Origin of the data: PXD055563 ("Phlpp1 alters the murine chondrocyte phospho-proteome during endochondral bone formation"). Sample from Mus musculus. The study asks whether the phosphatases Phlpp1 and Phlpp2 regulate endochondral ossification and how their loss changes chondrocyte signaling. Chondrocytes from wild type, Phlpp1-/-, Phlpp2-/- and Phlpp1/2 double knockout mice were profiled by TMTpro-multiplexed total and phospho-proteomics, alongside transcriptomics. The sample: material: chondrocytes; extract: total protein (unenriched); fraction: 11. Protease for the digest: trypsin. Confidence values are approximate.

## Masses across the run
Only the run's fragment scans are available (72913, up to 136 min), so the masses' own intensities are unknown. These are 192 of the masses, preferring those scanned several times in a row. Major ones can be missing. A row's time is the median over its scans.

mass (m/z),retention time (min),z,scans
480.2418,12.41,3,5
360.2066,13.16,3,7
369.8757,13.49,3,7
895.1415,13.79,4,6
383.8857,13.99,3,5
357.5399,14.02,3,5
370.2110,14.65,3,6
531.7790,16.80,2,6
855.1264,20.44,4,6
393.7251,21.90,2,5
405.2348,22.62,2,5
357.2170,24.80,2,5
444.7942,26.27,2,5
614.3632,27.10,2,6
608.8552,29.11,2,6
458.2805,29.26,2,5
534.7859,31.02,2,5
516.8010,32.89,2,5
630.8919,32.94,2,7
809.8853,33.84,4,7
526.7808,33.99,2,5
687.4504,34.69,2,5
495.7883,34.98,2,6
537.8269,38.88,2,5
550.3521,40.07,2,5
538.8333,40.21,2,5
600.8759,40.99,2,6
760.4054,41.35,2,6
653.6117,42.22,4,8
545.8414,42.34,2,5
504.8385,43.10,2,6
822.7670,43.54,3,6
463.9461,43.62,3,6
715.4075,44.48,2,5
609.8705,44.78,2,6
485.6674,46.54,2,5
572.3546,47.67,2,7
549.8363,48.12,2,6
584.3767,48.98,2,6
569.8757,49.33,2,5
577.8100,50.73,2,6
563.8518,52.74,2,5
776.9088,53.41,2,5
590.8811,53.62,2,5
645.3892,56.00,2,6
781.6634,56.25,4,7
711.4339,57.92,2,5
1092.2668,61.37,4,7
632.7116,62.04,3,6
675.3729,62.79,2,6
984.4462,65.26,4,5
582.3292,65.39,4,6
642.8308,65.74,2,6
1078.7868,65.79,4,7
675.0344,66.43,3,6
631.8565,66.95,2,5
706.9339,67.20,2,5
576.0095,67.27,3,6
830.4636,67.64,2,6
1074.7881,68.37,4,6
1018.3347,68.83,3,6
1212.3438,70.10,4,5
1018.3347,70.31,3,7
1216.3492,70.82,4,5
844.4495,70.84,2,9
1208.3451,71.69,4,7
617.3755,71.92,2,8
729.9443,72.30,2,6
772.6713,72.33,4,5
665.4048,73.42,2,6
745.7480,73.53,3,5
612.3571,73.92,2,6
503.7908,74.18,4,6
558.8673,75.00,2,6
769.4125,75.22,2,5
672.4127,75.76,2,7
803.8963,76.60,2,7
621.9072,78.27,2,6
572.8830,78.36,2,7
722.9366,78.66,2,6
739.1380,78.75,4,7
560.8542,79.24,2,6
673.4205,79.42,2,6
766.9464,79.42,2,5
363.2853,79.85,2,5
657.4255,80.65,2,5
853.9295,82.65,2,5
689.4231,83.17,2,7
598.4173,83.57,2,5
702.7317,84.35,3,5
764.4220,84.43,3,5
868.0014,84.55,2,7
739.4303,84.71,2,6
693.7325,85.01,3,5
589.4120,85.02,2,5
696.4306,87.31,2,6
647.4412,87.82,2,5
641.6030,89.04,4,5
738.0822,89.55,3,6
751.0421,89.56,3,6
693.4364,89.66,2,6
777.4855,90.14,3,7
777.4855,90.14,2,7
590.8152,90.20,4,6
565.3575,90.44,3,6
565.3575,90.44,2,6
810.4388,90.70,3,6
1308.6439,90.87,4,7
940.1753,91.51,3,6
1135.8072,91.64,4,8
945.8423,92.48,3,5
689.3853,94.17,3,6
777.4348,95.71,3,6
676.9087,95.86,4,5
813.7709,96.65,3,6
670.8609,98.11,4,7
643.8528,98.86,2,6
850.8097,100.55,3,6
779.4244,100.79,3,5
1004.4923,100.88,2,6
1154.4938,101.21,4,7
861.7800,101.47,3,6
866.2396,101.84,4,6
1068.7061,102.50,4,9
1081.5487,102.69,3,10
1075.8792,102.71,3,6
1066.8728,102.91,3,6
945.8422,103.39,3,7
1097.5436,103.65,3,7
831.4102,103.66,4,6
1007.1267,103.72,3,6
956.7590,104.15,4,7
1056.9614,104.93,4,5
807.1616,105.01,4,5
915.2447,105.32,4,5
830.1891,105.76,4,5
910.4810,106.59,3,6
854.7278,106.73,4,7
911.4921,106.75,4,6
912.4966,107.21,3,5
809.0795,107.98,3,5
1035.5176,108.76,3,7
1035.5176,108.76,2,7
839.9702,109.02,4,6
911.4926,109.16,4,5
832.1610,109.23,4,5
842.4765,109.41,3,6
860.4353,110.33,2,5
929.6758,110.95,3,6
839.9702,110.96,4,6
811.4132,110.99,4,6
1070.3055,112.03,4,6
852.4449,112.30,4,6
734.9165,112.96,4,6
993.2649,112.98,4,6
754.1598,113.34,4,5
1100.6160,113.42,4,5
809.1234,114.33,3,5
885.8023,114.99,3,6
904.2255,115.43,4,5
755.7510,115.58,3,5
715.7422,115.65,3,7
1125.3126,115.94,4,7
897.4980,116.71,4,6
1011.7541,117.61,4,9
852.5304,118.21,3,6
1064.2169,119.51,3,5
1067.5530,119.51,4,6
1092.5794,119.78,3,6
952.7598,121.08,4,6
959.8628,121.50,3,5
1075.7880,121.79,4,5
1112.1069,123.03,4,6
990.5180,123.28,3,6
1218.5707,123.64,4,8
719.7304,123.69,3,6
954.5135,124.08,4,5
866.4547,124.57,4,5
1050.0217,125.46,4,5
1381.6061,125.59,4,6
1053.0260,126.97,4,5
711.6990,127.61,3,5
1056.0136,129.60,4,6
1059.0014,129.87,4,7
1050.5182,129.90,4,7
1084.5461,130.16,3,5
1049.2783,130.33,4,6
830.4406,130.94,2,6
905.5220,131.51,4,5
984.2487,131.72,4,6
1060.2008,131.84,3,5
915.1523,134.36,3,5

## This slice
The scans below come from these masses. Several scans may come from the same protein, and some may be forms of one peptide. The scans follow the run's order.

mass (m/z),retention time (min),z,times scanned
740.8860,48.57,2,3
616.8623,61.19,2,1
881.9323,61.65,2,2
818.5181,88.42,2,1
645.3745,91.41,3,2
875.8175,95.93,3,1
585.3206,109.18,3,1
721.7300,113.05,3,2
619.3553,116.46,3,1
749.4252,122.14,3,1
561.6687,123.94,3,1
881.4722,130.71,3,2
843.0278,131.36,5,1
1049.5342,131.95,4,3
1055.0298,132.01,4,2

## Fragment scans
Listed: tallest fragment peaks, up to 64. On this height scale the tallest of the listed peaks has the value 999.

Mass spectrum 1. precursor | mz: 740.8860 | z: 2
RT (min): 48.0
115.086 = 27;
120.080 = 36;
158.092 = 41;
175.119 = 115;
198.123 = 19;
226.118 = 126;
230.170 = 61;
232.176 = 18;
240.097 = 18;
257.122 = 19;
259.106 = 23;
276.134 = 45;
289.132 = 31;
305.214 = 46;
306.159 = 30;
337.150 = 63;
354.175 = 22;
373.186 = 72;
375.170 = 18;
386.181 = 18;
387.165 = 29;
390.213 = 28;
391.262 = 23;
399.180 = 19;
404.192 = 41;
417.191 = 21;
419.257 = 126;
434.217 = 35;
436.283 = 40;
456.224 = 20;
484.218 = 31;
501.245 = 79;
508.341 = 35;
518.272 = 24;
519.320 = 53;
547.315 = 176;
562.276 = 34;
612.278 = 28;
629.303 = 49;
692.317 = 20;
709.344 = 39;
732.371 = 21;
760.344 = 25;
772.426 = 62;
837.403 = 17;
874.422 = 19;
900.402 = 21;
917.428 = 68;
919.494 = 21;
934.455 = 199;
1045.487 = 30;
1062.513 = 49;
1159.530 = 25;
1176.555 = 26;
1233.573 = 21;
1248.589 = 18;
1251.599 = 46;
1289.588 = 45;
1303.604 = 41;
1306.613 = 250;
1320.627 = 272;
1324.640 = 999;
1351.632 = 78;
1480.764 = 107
Interpretation: (tmtpro)-NQPQFQQMR, probability 0.99
From: UV excision repair protein RAD23 homolog B (Rad23b, P54728)
Labelled peaks: 175.119: y1; 306.159: y2; 434.217: y3; 562.276: y4; 709.344: y5; 837.403: y6; 934.455: y7; 1062.513: y8; 419.257: b1; 547.315: b2; 772.426: b4; 919.494: b5; 158.092: y1-17; 289.132: y2-17; 417.191: y3-17; 692.317: y5-17; 917.428: y7-17; 1045.487: y8-17; 391.262: a1; 519.320: a2; 732.371: parent-17(2+); 1480.764: parent; 354.175: internal QPQ; 373.186: internal PQF; 404.192: internal QFQ; 501.245: internal QPQF; 629.303: internal PQFQQ; 760.344: internal PQFQQM; 120.080: F immonium; 305.214: cleaved tag

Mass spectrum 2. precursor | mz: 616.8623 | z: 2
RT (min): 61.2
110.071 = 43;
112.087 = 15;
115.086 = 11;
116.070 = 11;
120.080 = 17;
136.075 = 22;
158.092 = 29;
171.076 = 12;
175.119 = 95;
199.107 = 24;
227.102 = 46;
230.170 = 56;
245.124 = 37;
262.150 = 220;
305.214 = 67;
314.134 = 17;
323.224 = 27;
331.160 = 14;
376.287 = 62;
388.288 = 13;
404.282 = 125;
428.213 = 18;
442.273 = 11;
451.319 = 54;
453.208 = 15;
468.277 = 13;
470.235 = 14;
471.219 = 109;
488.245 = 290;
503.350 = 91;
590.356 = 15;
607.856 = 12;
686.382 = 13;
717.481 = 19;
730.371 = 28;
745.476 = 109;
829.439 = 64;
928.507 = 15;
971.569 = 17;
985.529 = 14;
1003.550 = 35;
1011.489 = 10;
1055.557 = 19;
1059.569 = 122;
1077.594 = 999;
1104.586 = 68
Interpretation: (tmtpro)-VVLEPESR, probability 0.95
From: RNA-binding protein 27 (Rbm27, Q5SFM8)
Labelled peaks: 175.119: y1; 262.150: y2; 488.245: y4; 730.371: y6; 829.439: y7; 404.282: b1; 503.350: b2; 745.476: b4; 971.569: b6; 158.092: y1-17; 245.124: y2-17; 470.235: y4-18; 471.219: y4-17; 376.287: a1; 717.481: a4; 607.856: parent-18(2+); 199.107: internal EP-28; 227.102: internal EP; 314.134: internal PES; 112.087: R-17 immonium; 305.214: cleaved tag

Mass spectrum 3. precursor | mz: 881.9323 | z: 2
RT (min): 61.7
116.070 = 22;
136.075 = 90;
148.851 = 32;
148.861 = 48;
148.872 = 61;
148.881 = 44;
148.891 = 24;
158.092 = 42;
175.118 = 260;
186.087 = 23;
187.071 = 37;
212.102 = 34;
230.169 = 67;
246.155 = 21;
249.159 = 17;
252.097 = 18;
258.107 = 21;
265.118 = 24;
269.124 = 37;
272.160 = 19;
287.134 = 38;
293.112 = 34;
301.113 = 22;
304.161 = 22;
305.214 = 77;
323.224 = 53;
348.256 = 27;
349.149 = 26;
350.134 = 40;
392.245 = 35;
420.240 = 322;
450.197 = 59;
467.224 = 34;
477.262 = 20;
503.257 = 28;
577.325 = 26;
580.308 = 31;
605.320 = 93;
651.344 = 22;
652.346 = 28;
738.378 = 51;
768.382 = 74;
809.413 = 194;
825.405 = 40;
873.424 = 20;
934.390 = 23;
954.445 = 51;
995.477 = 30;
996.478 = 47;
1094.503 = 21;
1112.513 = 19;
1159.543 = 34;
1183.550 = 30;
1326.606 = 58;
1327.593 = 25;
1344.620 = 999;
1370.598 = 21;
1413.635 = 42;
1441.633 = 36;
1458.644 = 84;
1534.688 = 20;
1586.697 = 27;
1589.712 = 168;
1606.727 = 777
Interpretation: (tmtpro)-N(deam)GQYGEASALYER, probability 0.99
From: Mitochondrial import receptor subunit TOM34 (Tomm34, Q9CYG7)
Labelled peaks: 175.118: y1; 304.161: y2; 467.224: y3; 580.308: y4; 651.344: y5; 738.378: y6; 809.413: y7; 995.477: y9; 420.240: b1; 477.262: b2; 605.320: b3; 768.382: b4; 825.405: b5; 954.445: b6; 1112.513: b8; 1183.550: b9; 158.092: y1-17; 287.134: y2-17; 450.197: y3-17; 1094.503: b8-18; 392.245: a1; 577.325: a3; 873.424: parent-17(2+); 258.107: internal GEA; 272.160: internal SAL; 349.149: internal GQY; 350.134: internal YGE; 136.075: Y immonium; 305.214: cleaved tag

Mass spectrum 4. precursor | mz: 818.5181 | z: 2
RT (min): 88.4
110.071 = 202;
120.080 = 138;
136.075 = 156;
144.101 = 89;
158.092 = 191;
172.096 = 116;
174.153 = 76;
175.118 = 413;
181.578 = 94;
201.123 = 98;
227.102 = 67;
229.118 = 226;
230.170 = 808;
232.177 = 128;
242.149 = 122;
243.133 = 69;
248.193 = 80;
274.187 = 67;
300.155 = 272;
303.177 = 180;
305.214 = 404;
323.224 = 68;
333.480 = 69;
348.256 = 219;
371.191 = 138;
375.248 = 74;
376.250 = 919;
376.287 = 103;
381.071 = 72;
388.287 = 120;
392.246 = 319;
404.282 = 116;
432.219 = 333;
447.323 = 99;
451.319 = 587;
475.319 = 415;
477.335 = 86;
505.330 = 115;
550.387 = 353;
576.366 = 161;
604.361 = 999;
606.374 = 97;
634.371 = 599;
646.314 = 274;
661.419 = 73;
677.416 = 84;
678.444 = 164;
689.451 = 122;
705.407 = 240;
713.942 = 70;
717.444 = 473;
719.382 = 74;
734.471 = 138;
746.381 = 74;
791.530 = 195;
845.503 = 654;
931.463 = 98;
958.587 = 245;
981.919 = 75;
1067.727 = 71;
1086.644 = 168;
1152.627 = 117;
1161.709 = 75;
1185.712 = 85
Interpretation: (tmtpro)-AVELQLQVK(tmtpro), probability 0.99
From: RNA polymerase II-associated protein 3 (Rpap3, Q9D706)
Labelled peaks: 451.319: y1; 550.387: y2; 678.444: y3; 791.530: y4; 1161.709: y7; 376.250: b1; 475.319: b2; 604.361: b3; 717.444: b4; 845.503: b5; 958.587: b6; 1086.644: b7; 1185.712: b8; 661.419: y3-17; 348.256: a1; 447.323: a2; 576.366: a3; 689.451: a4; 201.123: internal VE-28; 229.118: internal VE; 242.149: internal LQ; 243.133: internal EL; 371.191: internal ELQ; 305.214: cleaved tag

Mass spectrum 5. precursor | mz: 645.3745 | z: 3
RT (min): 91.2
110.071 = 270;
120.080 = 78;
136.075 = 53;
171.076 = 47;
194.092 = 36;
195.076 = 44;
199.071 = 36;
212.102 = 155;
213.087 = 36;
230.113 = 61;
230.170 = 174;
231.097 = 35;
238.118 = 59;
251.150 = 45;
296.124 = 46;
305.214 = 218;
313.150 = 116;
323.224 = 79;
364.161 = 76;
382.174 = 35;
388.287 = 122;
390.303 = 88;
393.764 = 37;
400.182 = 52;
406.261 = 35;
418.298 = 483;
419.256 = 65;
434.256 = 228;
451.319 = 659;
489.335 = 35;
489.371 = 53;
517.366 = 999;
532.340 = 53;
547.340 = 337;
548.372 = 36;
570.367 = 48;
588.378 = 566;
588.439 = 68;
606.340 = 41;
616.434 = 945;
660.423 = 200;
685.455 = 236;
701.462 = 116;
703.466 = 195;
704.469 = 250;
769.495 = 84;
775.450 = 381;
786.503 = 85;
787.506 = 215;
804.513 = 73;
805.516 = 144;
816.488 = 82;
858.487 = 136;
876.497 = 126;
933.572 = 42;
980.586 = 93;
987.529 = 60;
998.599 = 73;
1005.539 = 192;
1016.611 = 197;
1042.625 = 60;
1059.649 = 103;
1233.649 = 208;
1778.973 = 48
Interpretation: (tmtpro)-ELLDTELDLHK(tmtpro), probability 0.99
From: RNA-binding protein 27 (Rbm27, Q5SFM8)
Labelled peaks: 451.319: y1; 588.378: y2; 701.462: y3; 816.488: y4; 434.256: b1; 547.340: b2; 660.423: b3; 775.450: b4; 876.497: b5; 1005.539: b6; 1233.649: b8; 570.367: y2-18; 858.487: b5-18; 987.529: b6-18; 406.261: a1; 110.071: H immonium; 305.214: cleaved tag

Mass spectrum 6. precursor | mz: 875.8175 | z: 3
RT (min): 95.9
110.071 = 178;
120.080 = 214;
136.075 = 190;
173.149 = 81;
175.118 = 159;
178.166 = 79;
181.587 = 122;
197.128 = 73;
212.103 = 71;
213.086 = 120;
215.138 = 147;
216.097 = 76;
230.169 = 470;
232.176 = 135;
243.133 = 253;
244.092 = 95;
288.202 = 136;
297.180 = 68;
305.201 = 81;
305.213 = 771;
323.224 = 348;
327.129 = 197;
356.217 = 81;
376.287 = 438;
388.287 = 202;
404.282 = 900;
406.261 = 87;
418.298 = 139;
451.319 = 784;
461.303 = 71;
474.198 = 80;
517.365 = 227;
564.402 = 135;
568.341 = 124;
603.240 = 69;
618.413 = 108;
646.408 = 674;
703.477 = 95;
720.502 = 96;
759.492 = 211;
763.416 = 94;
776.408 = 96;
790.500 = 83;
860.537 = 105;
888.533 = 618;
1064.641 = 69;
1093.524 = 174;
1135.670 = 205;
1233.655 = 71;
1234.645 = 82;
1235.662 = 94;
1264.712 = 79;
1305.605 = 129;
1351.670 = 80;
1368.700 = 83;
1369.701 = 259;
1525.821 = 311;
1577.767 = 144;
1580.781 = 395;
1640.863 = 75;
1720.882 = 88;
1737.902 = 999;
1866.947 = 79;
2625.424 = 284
Interpretation: (tmtpro)-VLELEPDNFEATNELRK(tmtpro), probability 0.98
From: RNA polymerase II-associated protein 3 (Rpap3, Q9D706)
Labelled peaks: 451.319: y1; 720.502: y3; 1064.641: y6; 1135.670: y7; 568.341: y7(2+); 1264.712: y8; 1525.821: y10; 763.416: y10(2+); 1640.863: y11; 1737.902: y12; 1866.947: y13; 404.282: b1; 517.365: b2; 646.408: b3; 759.492: b4; 888.533: b5; 703.477: y3-17; 1720.882: y12-17; 376.287: a1; 618.413: a3; 860.537: a5; 2625.424: parent; 213.086: internal PD; 215.138: internal LE-28; 216.097: internal TN; 243.133: internal LE; 244.092: internal NE; 327.129: internal PDN; 356.217: internal LEL; 474.198: internal PDNF; 603.240: internal PDNFE; 120.080: F immonium; 305.213: cleaved tag

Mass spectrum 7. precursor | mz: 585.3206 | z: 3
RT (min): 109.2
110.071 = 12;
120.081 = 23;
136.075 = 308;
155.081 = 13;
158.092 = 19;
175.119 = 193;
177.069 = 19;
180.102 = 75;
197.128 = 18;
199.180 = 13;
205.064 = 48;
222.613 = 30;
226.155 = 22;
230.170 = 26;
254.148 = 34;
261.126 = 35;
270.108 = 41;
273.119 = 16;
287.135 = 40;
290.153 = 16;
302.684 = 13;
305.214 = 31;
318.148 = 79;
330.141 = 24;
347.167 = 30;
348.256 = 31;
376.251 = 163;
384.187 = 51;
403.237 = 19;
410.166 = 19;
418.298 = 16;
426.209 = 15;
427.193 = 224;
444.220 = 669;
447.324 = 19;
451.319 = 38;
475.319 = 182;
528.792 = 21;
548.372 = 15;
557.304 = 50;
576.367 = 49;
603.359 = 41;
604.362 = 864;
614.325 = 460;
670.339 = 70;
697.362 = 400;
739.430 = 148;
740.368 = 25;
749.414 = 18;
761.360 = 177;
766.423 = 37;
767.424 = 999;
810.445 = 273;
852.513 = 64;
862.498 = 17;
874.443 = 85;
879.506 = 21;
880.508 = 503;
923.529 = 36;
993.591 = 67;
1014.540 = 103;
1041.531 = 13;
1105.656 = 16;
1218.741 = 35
Interpretation: (tmtpro)-AVEYLLM(ox)GIPGDR, probability 0.99
From: UV excision repair protein RAD23 homolog B (Rad23b, P54728)
Labelled peaks: 175.119: y1; 347.167: y3; 444.220: y4; 222.613: y4(2+); 557.304: y5; 614.325: y6; 761.360: y7; 874.443: y8; 376.251: b1; 475.319: b2; 604.362: b3; 767.424: b4; 880.508: b5; 993.591: b6; 158.092: y1-17; 273.119: y2-17; 330.141: y3-17; 426.209: y4-18; 427.193: y4-17; 697.362: y7-64; 810.445: y8-64; 923.529: y9-64; 749.414: b4-18; 862.498: b5-18; 348.256: a1; 447.324: a2; 576.367: a3; 739.430: a4; 852.513: a5; 155.081: internal PG; 177.069: internal M(ox)G-28; 205.064: internal M(ox)G; 261.126: internal LM(ox); 270.108: internal PGD; 318.148: internal LM(ox)G; 136.075: Y immonium; 305.214: cleaved tag

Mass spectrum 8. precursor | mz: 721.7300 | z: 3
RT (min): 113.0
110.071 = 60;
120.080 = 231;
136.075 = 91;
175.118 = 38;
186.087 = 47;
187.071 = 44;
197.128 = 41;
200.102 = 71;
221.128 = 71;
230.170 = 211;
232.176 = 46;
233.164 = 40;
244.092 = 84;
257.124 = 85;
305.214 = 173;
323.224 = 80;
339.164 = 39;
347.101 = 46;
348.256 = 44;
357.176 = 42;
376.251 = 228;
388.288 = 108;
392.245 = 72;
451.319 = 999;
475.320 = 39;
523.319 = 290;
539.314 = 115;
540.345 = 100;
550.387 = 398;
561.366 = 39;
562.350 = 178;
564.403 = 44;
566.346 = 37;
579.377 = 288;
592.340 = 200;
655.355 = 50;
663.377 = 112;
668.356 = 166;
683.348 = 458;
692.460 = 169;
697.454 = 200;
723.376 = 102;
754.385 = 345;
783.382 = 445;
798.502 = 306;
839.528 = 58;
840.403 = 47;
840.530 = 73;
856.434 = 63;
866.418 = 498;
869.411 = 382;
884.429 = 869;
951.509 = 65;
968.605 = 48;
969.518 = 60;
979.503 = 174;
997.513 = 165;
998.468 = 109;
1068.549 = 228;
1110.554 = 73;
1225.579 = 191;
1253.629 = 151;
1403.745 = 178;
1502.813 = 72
Interpretation: (tmtpro)-AFC(cam)ADQLDVFLQK(tmtpro), probability 0.99
From: RNA-binding protein 27 (Rbm27, Q5SFM8)
Labelled peaks: 451.319: y1; 579.377: y2; 692.460: y3; 839.528: y4; 376.251: b1; 523.319: b2; 683.348: b3; 754.385: b4; 869.411: b5; 1110.554: b7; 1225.579: b8; 561.366: y2-18; 562.350: y2-17; 348.256: a1; 655.355: a3; 347.101: internal C(cam)AD; 357.176: internal DQL; 120.080: F immonium; 305.214: cleaved tag

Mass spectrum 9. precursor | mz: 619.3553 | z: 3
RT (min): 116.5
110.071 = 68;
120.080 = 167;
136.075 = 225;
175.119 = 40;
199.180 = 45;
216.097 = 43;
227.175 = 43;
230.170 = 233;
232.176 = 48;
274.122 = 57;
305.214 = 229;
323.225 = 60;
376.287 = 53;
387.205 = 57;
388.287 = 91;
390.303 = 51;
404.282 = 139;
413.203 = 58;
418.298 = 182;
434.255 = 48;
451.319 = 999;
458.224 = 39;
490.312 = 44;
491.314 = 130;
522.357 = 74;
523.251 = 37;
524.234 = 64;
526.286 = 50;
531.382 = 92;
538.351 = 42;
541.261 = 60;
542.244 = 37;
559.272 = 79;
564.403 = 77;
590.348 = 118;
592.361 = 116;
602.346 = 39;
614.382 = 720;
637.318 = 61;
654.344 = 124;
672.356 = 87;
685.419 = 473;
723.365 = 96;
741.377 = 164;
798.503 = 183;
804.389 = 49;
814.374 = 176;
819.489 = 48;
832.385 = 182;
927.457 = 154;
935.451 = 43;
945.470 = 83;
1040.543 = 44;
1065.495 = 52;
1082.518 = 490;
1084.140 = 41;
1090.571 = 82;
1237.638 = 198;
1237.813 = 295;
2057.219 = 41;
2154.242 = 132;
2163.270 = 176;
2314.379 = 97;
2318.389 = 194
Interpretation: QSLETIC(cam)LLLAYK(tmtpro), probability 0.99
From: Serine/threonine-protein phosphatase PP1-gamma catalytic subunit (Ppp1cc, P63087) (or a close relative)
Labelled peaks: 451.319: y1; 614.382: y2; 685.419: y3; 798.503: y4; 216.097: b2; 458.224: b4; 559.272: b5; 672.356: b6; 832.385: b7; 945.470: b8; 541.261: b5-18; 542.244: b5-17; 654.344: b6-18; 814.374: b7-18; 927.457: b8-18; 1040.543: b9-18; 804.389: a7; 199.180: internal LL-28; 227.175: internal LL; 274.122: internal IC(cam); 387.205: internal IC(cam)L; 136.075: Y immonium; 305.214: cleaved tag

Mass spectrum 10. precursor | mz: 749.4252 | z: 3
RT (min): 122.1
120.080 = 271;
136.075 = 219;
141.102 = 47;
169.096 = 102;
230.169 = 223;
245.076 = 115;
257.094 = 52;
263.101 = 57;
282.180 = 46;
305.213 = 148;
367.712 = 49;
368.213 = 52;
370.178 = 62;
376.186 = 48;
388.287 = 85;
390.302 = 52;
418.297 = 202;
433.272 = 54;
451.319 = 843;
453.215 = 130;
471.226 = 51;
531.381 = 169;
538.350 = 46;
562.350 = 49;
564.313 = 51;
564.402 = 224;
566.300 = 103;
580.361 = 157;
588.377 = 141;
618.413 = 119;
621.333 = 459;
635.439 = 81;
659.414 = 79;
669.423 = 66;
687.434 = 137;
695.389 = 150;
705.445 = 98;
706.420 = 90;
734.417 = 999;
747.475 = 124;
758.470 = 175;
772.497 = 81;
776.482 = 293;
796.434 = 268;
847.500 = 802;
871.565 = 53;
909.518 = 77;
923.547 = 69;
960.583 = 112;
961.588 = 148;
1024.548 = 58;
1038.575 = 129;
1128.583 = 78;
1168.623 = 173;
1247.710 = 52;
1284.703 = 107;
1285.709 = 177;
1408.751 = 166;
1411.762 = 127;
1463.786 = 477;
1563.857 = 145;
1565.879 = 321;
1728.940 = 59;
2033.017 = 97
Interpretation: (tmtpro)-GAMGIILVYDITDEK(tmtpro), probability 0.99
From: Ras-related protein Rab-13 (Rab13, Q9DD03)
Labelled peaks: 451.319: y1; 580.361: y2; 695.389: y3; 796.434: y4; 909.518: y5; 1024.548: y6; 433.272: b2; 564.313: b3; 621.333: b4; 734.417: b5; 847.500: b6; 960.583: b7; 562.350: y2-18; 706.420: a5; 245.076: internal DE; 136.075: Y immonium; 305.213: cleaved tag

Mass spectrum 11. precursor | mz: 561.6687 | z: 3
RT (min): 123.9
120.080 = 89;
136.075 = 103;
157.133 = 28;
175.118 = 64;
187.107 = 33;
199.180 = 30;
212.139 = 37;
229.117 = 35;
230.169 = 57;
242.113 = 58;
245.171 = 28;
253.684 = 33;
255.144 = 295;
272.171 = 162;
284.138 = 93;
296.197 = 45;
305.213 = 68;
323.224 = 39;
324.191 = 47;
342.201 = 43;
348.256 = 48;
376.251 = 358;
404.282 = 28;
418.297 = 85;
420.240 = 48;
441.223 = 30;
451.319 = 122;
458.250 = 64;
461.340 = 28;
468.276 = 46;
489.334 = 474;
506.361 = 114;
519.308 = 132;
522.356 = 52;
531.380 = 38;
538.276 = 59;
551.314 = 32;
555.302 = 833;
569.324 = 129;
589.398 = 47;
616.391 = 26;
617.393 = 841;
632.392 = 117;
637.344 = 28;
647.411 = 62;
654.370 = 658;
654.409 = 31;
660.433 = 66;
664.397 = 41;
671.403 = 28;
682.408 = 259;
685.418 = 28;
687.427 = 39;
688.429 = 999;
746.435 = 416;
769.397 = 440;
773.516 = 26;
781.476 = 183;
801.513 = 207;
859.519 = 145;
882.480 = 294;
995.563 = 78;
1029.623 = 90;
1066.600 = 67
Interpretation: (tmtpro)-ALQALLDVPWPR, probability 0.99
From: HEAT repeat-containing protein 5A (Heatr5a, Q5PRF0)
Labelled peaks: 175.118: y1; 272.171: y2; 458.250: y3; 555.302: y4; 654.370: y5; 769.397: y6; 882.480: y7; 995.563: y8; 1066.600: y9; 376.251: b1; 489.334: b2; 617.393: b3; 688.429: b4; 801.513: b5; 1029.623: b7; 255.144: y2-17; 441.223: y3-17; 538.276: y4-17; 637.344: y5-17; 671.403: b4-17; 348.256: a1; 461.340: a2; 589.398: a3; 660.433: a4; 773.516: a5; 229.117: internal LD; 284.138: internal PW; 342.201: internal LLD; 305.213: cleaved tag

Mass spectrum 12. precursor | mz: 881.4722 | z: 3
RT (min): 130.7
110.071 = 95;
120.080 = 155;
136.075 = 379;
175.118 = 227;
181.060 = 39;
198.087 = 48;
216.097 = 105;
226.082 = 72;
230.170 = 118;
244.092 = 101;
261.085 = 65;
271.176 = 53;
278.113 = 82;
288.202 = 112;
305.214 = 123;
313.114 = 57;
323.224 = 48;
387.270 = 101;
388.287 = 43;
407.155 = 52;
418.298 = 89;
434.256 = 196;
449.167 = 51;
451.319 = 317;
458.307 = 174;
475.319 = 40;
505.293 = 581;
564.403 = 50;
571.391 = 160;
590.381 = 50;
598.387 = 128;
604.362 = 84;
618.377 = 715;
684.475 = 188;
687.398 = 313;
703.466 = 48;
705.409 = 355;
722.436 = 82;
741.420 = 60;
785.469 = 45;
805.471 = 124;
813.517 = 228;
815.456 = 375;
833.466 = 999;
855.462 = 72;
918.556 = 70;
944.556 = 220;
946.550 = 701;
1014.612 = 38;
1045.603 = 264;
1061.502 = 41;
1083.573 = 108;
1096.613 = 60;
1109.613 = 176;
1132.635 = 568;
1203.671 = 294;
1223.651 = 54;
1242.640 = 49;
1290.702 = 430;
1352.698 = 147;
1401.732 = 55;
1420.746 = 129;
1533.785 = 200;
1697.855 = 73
Interpretation: (tmtpro)-EALSQLYNESASTMEILAVLR, probability 0.99
From: HEAT repeat-containing protein 5A (Heatr5a, Q5PRF0)
Labelled peaks: 175.118: y1; 288.202: y2; 387.270: y3; 458.307: y4; 571.391: y5; 684.475: y6; 813.517: y7; 944.556: y8; 1045.603: y9; 1132.635: y10; 1203.671: y11; 1290.702: y12; 1533.785: y14; 434.256: b1; 505.293: b2; 618.377: b3; 705.409: b4; 833.466: b5; 946.550: b6; 1109.613: b7; 1223.651: b8; 1352.698: b9; 271.176: y2-17; 1401.732: y13-18; 687.398: b4-18; 815.456: b5-18; 590.381: a3; 805.471: a5; 918.556: a6; 198.087: internal SQ-18; 216.097: internal SQ; 226.082: internal NE-18; 244.092: internal NE; 278.113: internal YN; 407.155: internal YNE; 449.167: internal STME; 136.075: Y immonium; 305.214: cleaved tag

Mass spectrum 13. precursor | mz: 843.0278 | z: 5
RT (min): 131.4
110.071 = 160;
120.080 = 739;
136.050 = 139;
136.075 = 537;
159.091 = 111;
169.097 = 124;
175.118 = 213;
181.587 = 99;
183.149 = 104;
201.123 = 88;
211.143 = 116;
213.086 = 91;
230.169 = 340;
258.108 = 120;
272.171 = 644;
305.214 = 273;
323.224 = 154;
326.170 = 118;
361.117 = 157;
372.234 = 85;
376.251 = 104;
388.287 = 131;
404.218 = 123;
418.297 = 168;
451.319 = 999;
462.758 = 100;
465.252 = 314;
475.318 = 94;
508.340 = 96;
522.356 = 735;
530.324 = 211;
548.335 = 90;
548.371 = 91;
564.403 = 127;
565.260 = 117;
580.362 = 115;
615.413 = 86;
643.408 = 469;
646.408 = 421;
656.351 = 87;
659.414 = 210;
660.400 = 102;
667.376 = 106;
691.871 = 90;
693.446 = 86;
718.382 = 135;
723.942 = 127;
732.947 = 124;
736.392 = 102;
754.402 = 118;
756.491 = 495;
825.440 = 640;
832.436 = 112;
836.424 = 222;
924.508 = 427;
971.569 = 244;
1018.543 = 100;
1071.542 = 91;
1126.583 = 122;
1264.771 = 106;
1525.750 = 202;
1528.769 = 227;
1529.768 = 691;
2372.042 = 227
Interpretation: (tmtpro)-FQSSAVMALQEAC(cam)ESYLVGLFEDTNLC(cam)AIHAK(tmtpro), probability 0.90
Labelled peaks: 451.319: y1; 522.356: y2; 659.414: y3; 667.376: b3; 754.402: b4; 825.440: b5; 924.508: b6; 1126.583: b8; 736.392: b4-18; 361.117: internal EAC(cam); 110.071: H immonium; 120.080: F immonium; 136.075: Y immonium; 305.214: cleaved tag

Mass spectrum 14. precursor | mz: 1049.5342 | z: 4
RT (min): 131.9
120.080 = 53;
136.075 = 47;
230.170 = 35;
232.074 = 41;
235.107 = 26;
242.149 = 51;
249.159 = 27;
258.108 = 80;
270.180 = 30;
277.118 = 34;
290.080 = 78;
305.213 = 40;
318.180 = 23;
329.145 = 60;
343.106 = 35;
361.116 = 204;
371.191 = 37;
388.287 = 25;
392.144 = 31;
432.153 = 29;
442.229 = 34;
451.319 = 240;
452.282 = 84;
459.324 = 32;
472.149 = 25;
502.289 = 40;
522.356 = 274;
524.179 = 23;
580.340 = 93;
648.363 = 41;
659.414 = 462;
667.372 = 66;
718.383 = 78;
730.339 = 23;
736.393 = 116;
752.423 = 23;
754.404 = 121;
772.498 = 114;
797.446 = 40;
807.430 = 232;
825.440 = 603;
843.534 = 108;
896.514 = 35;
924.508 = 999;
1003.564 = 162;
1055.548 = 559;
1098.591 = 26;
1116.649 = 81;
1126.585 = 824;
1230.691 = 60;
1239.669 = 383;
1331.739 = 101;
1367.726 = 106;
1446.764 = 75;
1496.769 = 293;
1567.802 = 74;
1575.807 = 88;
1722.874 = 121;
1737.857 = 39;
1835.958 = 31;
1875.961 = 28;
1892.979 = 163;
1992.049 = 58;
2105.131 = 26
Interpretation: (tmtpro)-FQSSAVMALQEAC(cam)EAYLVGLFEDTNLC(cam)AIHAK(tmtpro), probability 0.99
From: Histone H3.1 (H3c1, P68433)
Labelled peaks: 451.319: y1; 522.356: y2; 659.414: y3; 772.498: y4; 843.534: y5; 1003.564: y6; 502.289: y6(2+); 1116.649: y7; 1230.691: y8; 1331.739: y9; 1446.764: y10; 1575.807: y11; 1722.874: y12; 1835.958: y13; 1892.979: y14; 1992.049: y15; 2105.131: y16; 452.282: b1; 580.340: b2; 667.372: b3; 754.404: b4; 825.440: b5; 924.508: b6; 1055.548: b7; 1126.585: b8; 1239.669: b9; 1367.726: b10; 1496.769: b11; 1567.802: b12; 1875.961: y14-17; 736.393: b4-18; 807.430: b5-18; 797.446: a5; 896.514: a6; 1098.591: a8; 232.074: internal AC(cam); 235.107: internal AY; 242.149: internal LQ; 258.108: internal QE; 270.180: internal LVG; 277.118: internal FE; 290.080: internal C(cam)E; 318.180: internal GLF; 329.145: internal QEA; 343.106: internal EAC(cam)-18; 361.116: internal EAC(cam); 371.191: internal LQE; 392.144: internal FED; 432.153: internal AC(cam)EA; 442.229: internal ALQE; 524.179: internal C(cam)EAY; 120.080: F immonium; 136.075: Y immonium; 305.213: cleaved tag

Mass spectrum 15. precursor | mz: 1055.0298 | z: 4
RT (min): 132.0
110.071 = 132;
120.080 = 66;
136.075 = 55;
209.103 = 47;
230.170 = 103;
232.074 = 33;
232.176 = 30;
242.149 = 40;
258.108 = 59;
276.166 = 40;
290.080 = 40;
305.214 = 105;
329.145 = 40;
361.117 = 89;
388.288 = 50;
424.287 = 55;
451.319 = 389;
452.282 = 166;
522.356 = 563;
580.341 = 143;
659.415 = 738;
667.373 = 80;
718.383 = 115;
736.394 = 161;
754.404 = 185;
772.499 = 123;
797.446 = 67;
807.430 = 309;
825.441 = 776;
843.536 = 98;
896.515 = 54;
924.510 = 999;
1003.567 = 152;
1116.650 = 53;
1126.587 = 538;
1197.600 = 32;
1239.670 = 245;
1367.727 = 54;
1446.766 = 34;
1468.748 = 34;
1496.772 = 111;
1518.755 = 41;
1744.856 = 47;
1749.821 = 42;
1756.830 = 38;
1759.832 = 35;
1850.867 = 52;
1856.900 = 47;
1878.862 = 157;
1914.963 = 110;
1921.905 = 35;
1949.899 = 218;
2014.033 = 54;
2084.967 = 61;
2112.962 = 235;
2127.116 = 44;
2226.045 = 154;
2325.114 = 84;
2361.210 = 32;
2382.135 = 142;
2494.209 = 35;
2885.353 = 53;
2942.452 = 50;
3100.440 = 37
Compared with scan 14, this peptide measures about 21.98 Da heavier. Shared peaks include that scan's y1, y2, y3, y4, y5, y6, y7 and y10. Shifted by that mass: that scan's b11 to 1518.755.
Interpretation: (tmtpro)-FQSSAVMALQEAC(cam)EAYLVGLFEDTNLC(cam)AIHAK(tmtpro) plus a sodium ion in place of a proton (+21.982 Da), site not determined, probability 0.90
From: Histone H3.1 (H3c1, P68433)
Labelled peaks: 451.319: y1; 522.356: y2; 659.415: y3; 772.499: y4; 843.536: y5; 1003.567: y6; 1116.650: y7; 1446.766: y10; 452.282: b1; 580.341: b2; 667.373: b3; 754.404: b4; 825.441: b5; 924.510: b6; 1126.587: b8; 1239.670: b9; 1367.727: b10; 1518.755: b11; 1749.821: b13; 1878.862: b14; 1949.899: b15; 2112.962: b16; 2226.045: b17; 2325.114: b18; 2382.135: b19; 736.394: b4-18; 807.430: b5-18; 424.287: a1; 797.446: a5; 896.515: a6; 1850.867: a14; 1921.905: a15; 2084.967: a16; 209.103: internal HA; 232.074: internal AC(cam); 242.149: internal LQ; 290.080: internal C(cam)E; 361.117: internal AC(cam)E; 110.071: H immonium; 120.080: F immonium; 136.075: Y immonium; 305.214: cleaved tag

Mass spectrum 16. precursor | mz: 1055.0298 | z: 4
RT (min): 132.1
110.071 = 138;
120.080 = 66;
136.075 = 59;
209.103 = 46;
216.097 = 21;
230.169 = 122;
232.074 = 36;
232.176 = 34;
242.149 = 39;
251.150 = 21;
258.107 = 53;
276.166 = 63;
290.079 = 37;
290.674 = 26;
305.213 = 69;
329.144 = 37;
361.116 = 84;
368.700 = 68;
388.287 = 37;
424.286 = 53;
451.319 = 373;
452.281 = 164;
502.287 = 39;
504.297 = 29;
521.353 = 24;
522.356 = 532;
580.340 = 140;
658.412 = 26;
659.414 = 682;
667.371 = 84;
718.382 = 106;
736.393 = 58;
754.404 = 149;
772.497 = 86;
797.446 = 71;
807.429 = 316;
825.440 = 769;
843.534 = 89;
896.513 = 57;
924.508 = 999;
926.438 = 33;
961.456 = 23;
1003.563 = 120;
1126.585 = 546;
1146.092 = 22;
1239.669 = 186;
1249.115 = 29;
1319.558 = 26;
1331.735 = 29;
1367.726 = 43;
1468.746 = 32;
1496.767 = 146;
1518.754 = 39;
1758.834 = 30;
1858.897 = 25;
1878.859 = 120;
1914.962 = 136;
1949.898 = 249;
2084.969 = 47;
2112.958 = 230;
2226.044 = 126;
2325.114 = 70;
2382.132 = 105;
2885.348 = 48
Same precursor as scan 15 and at about the same time. A modification may sit on another residue here, which would move the fragments between the two sites. Shared peaks include scan 15's b18, b19, y1, y2, y3, y4, y5 and y6.
Interpretation: (tmtpro)-FQSSAVMALQEAC(cam)EAYLVGLFEDTNLC(cam)AIHAK(tmtpro) plus a sodium ion in place of a proton (+21.982 Da), site not determined, probability 0.90
From: Histone H3.1 (H3c1, P68433)
Labelled peaks: 451.319: y1; 522.356: y2; 659.414: y3; 772.497: y4; 843.534: y5; 1003.563: y6; 502.287: y6(2+); 1331.735: y9; 452.281: b1; 580.340: b2; 667.371: b3; 754.404: b4; 825.440: b5; 924.508: b6; 1126.585: b8; 1239.669: b9; 1367.726: b10; 1496.767: b11; 1878.859: b14; 1949.898: b15; 2112.958: b16; 2226.044: b17; 2325.114: b18; 2382.132: b19; 736.393: b4-18; 807.429: b5-18; 424.286: a1; 797.446: a5; 896.513: a6; 2084.969: a16; 209.103: internal HA; 216.097: internal QS; 232.074: internal AC(cam); 242.149: internal LQ; 251.150: internal IH; 258.107: internal QE; 329.144: internal QEA; 361.116: internal EAC(cam); 110.071: H immonium; 120.080: F immonium; 136.075: Y immonium; 305.213: cleaved tag

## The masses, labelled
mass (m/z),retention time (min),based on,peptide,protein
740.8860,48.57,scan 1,(tmtpro)-NQPQFQQMR,Rad23b
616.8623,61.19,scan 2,(tmtpro)-VVLEPESR,Rbm27
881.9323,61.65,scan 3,(tmtpro)-N(deam)GQYGEASALYER,Tomm34
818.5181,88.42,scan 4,(tmtpro)-AVELQLQVK(tmtpro),Rpap3
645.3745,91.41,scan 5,(tmtpro)-ELLDTELDLHK(tmtpro),Rbm27
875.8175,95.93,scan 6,(tmtpro)-VLELEPDNFEATNELRK(tmtpro),Rpap3
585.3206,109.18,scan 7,(tmtpro)-AVEYLLM(ox)GIPGDR,Rad23b
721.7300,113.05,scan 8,(tmtpro)-AFC(cam)ADQLDVFLQK(tmtpro),Rbm27
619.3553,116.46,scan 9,QSLETIC(cam)LLLAYK(tmtpro),Ppp1cc (or a close relative)
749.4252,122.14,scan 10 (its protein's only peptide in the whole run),(tmtpro)-GAMGIILVYDITDEK(tmtpro),Rab13 (rests on one peptide)
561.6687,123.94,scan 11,(tmtpro)-ALQALLDVPWPR,Heatr5a
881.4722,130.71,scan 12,(tmtpro)-EALSQLYNESASTMEILAVLR,Heatr5a
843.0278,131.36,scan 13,(tmtpro)-FQSSAVMALQEAC(cam)ESYLVGLFEDTNLC(cam)AIHAK(tmtpro),-
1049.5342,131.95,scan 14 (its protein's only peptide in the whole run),(tmtpro)-FQSSAVMALQEAC(cam)EAYLVGLFEDTNLC(cam)AIHAK(tmtpro),H3c1 (rests on one peptide)
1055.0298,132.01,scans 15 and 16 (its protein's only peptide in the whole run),(tmtpro)-FQSSAVMALQEAC(cam)EAYLVGLFEDTNLC(cam)AIHAK(tmtpro) with a sodium ion in place of a proton (+21.982 Da); the site is not settled,H3c1 (rests on one peptide)

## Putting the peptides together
- Scans 1 and 7: 2 peptides of UV excision repair protein RAD23 homolog B (Rad23b, P54728). These scans cover residues 221-233 and 281-289 of its 416 residues.
- Scans 2, 5 and 8: 3 peptides of RNA-binding protein 27 (Rbm27, Q5SFM8). These scans cover residues 47-59, 554-561 and 902-912 of its 1060 residues.
- Scans 4 and 6: 2 peptides of RNA polymerase II-associated protein 3 (Rpap3, Q9D706). These scans cover residues 7-15 and 228-244 of its 660 residues.
- Scans 11 and 12: 2 peptides of HEAT repeat-containing protein 5A (Heatr5a, Q5PRF0). These scans cover residues 1377-1397 and 1582-1593 of its 2038 residues.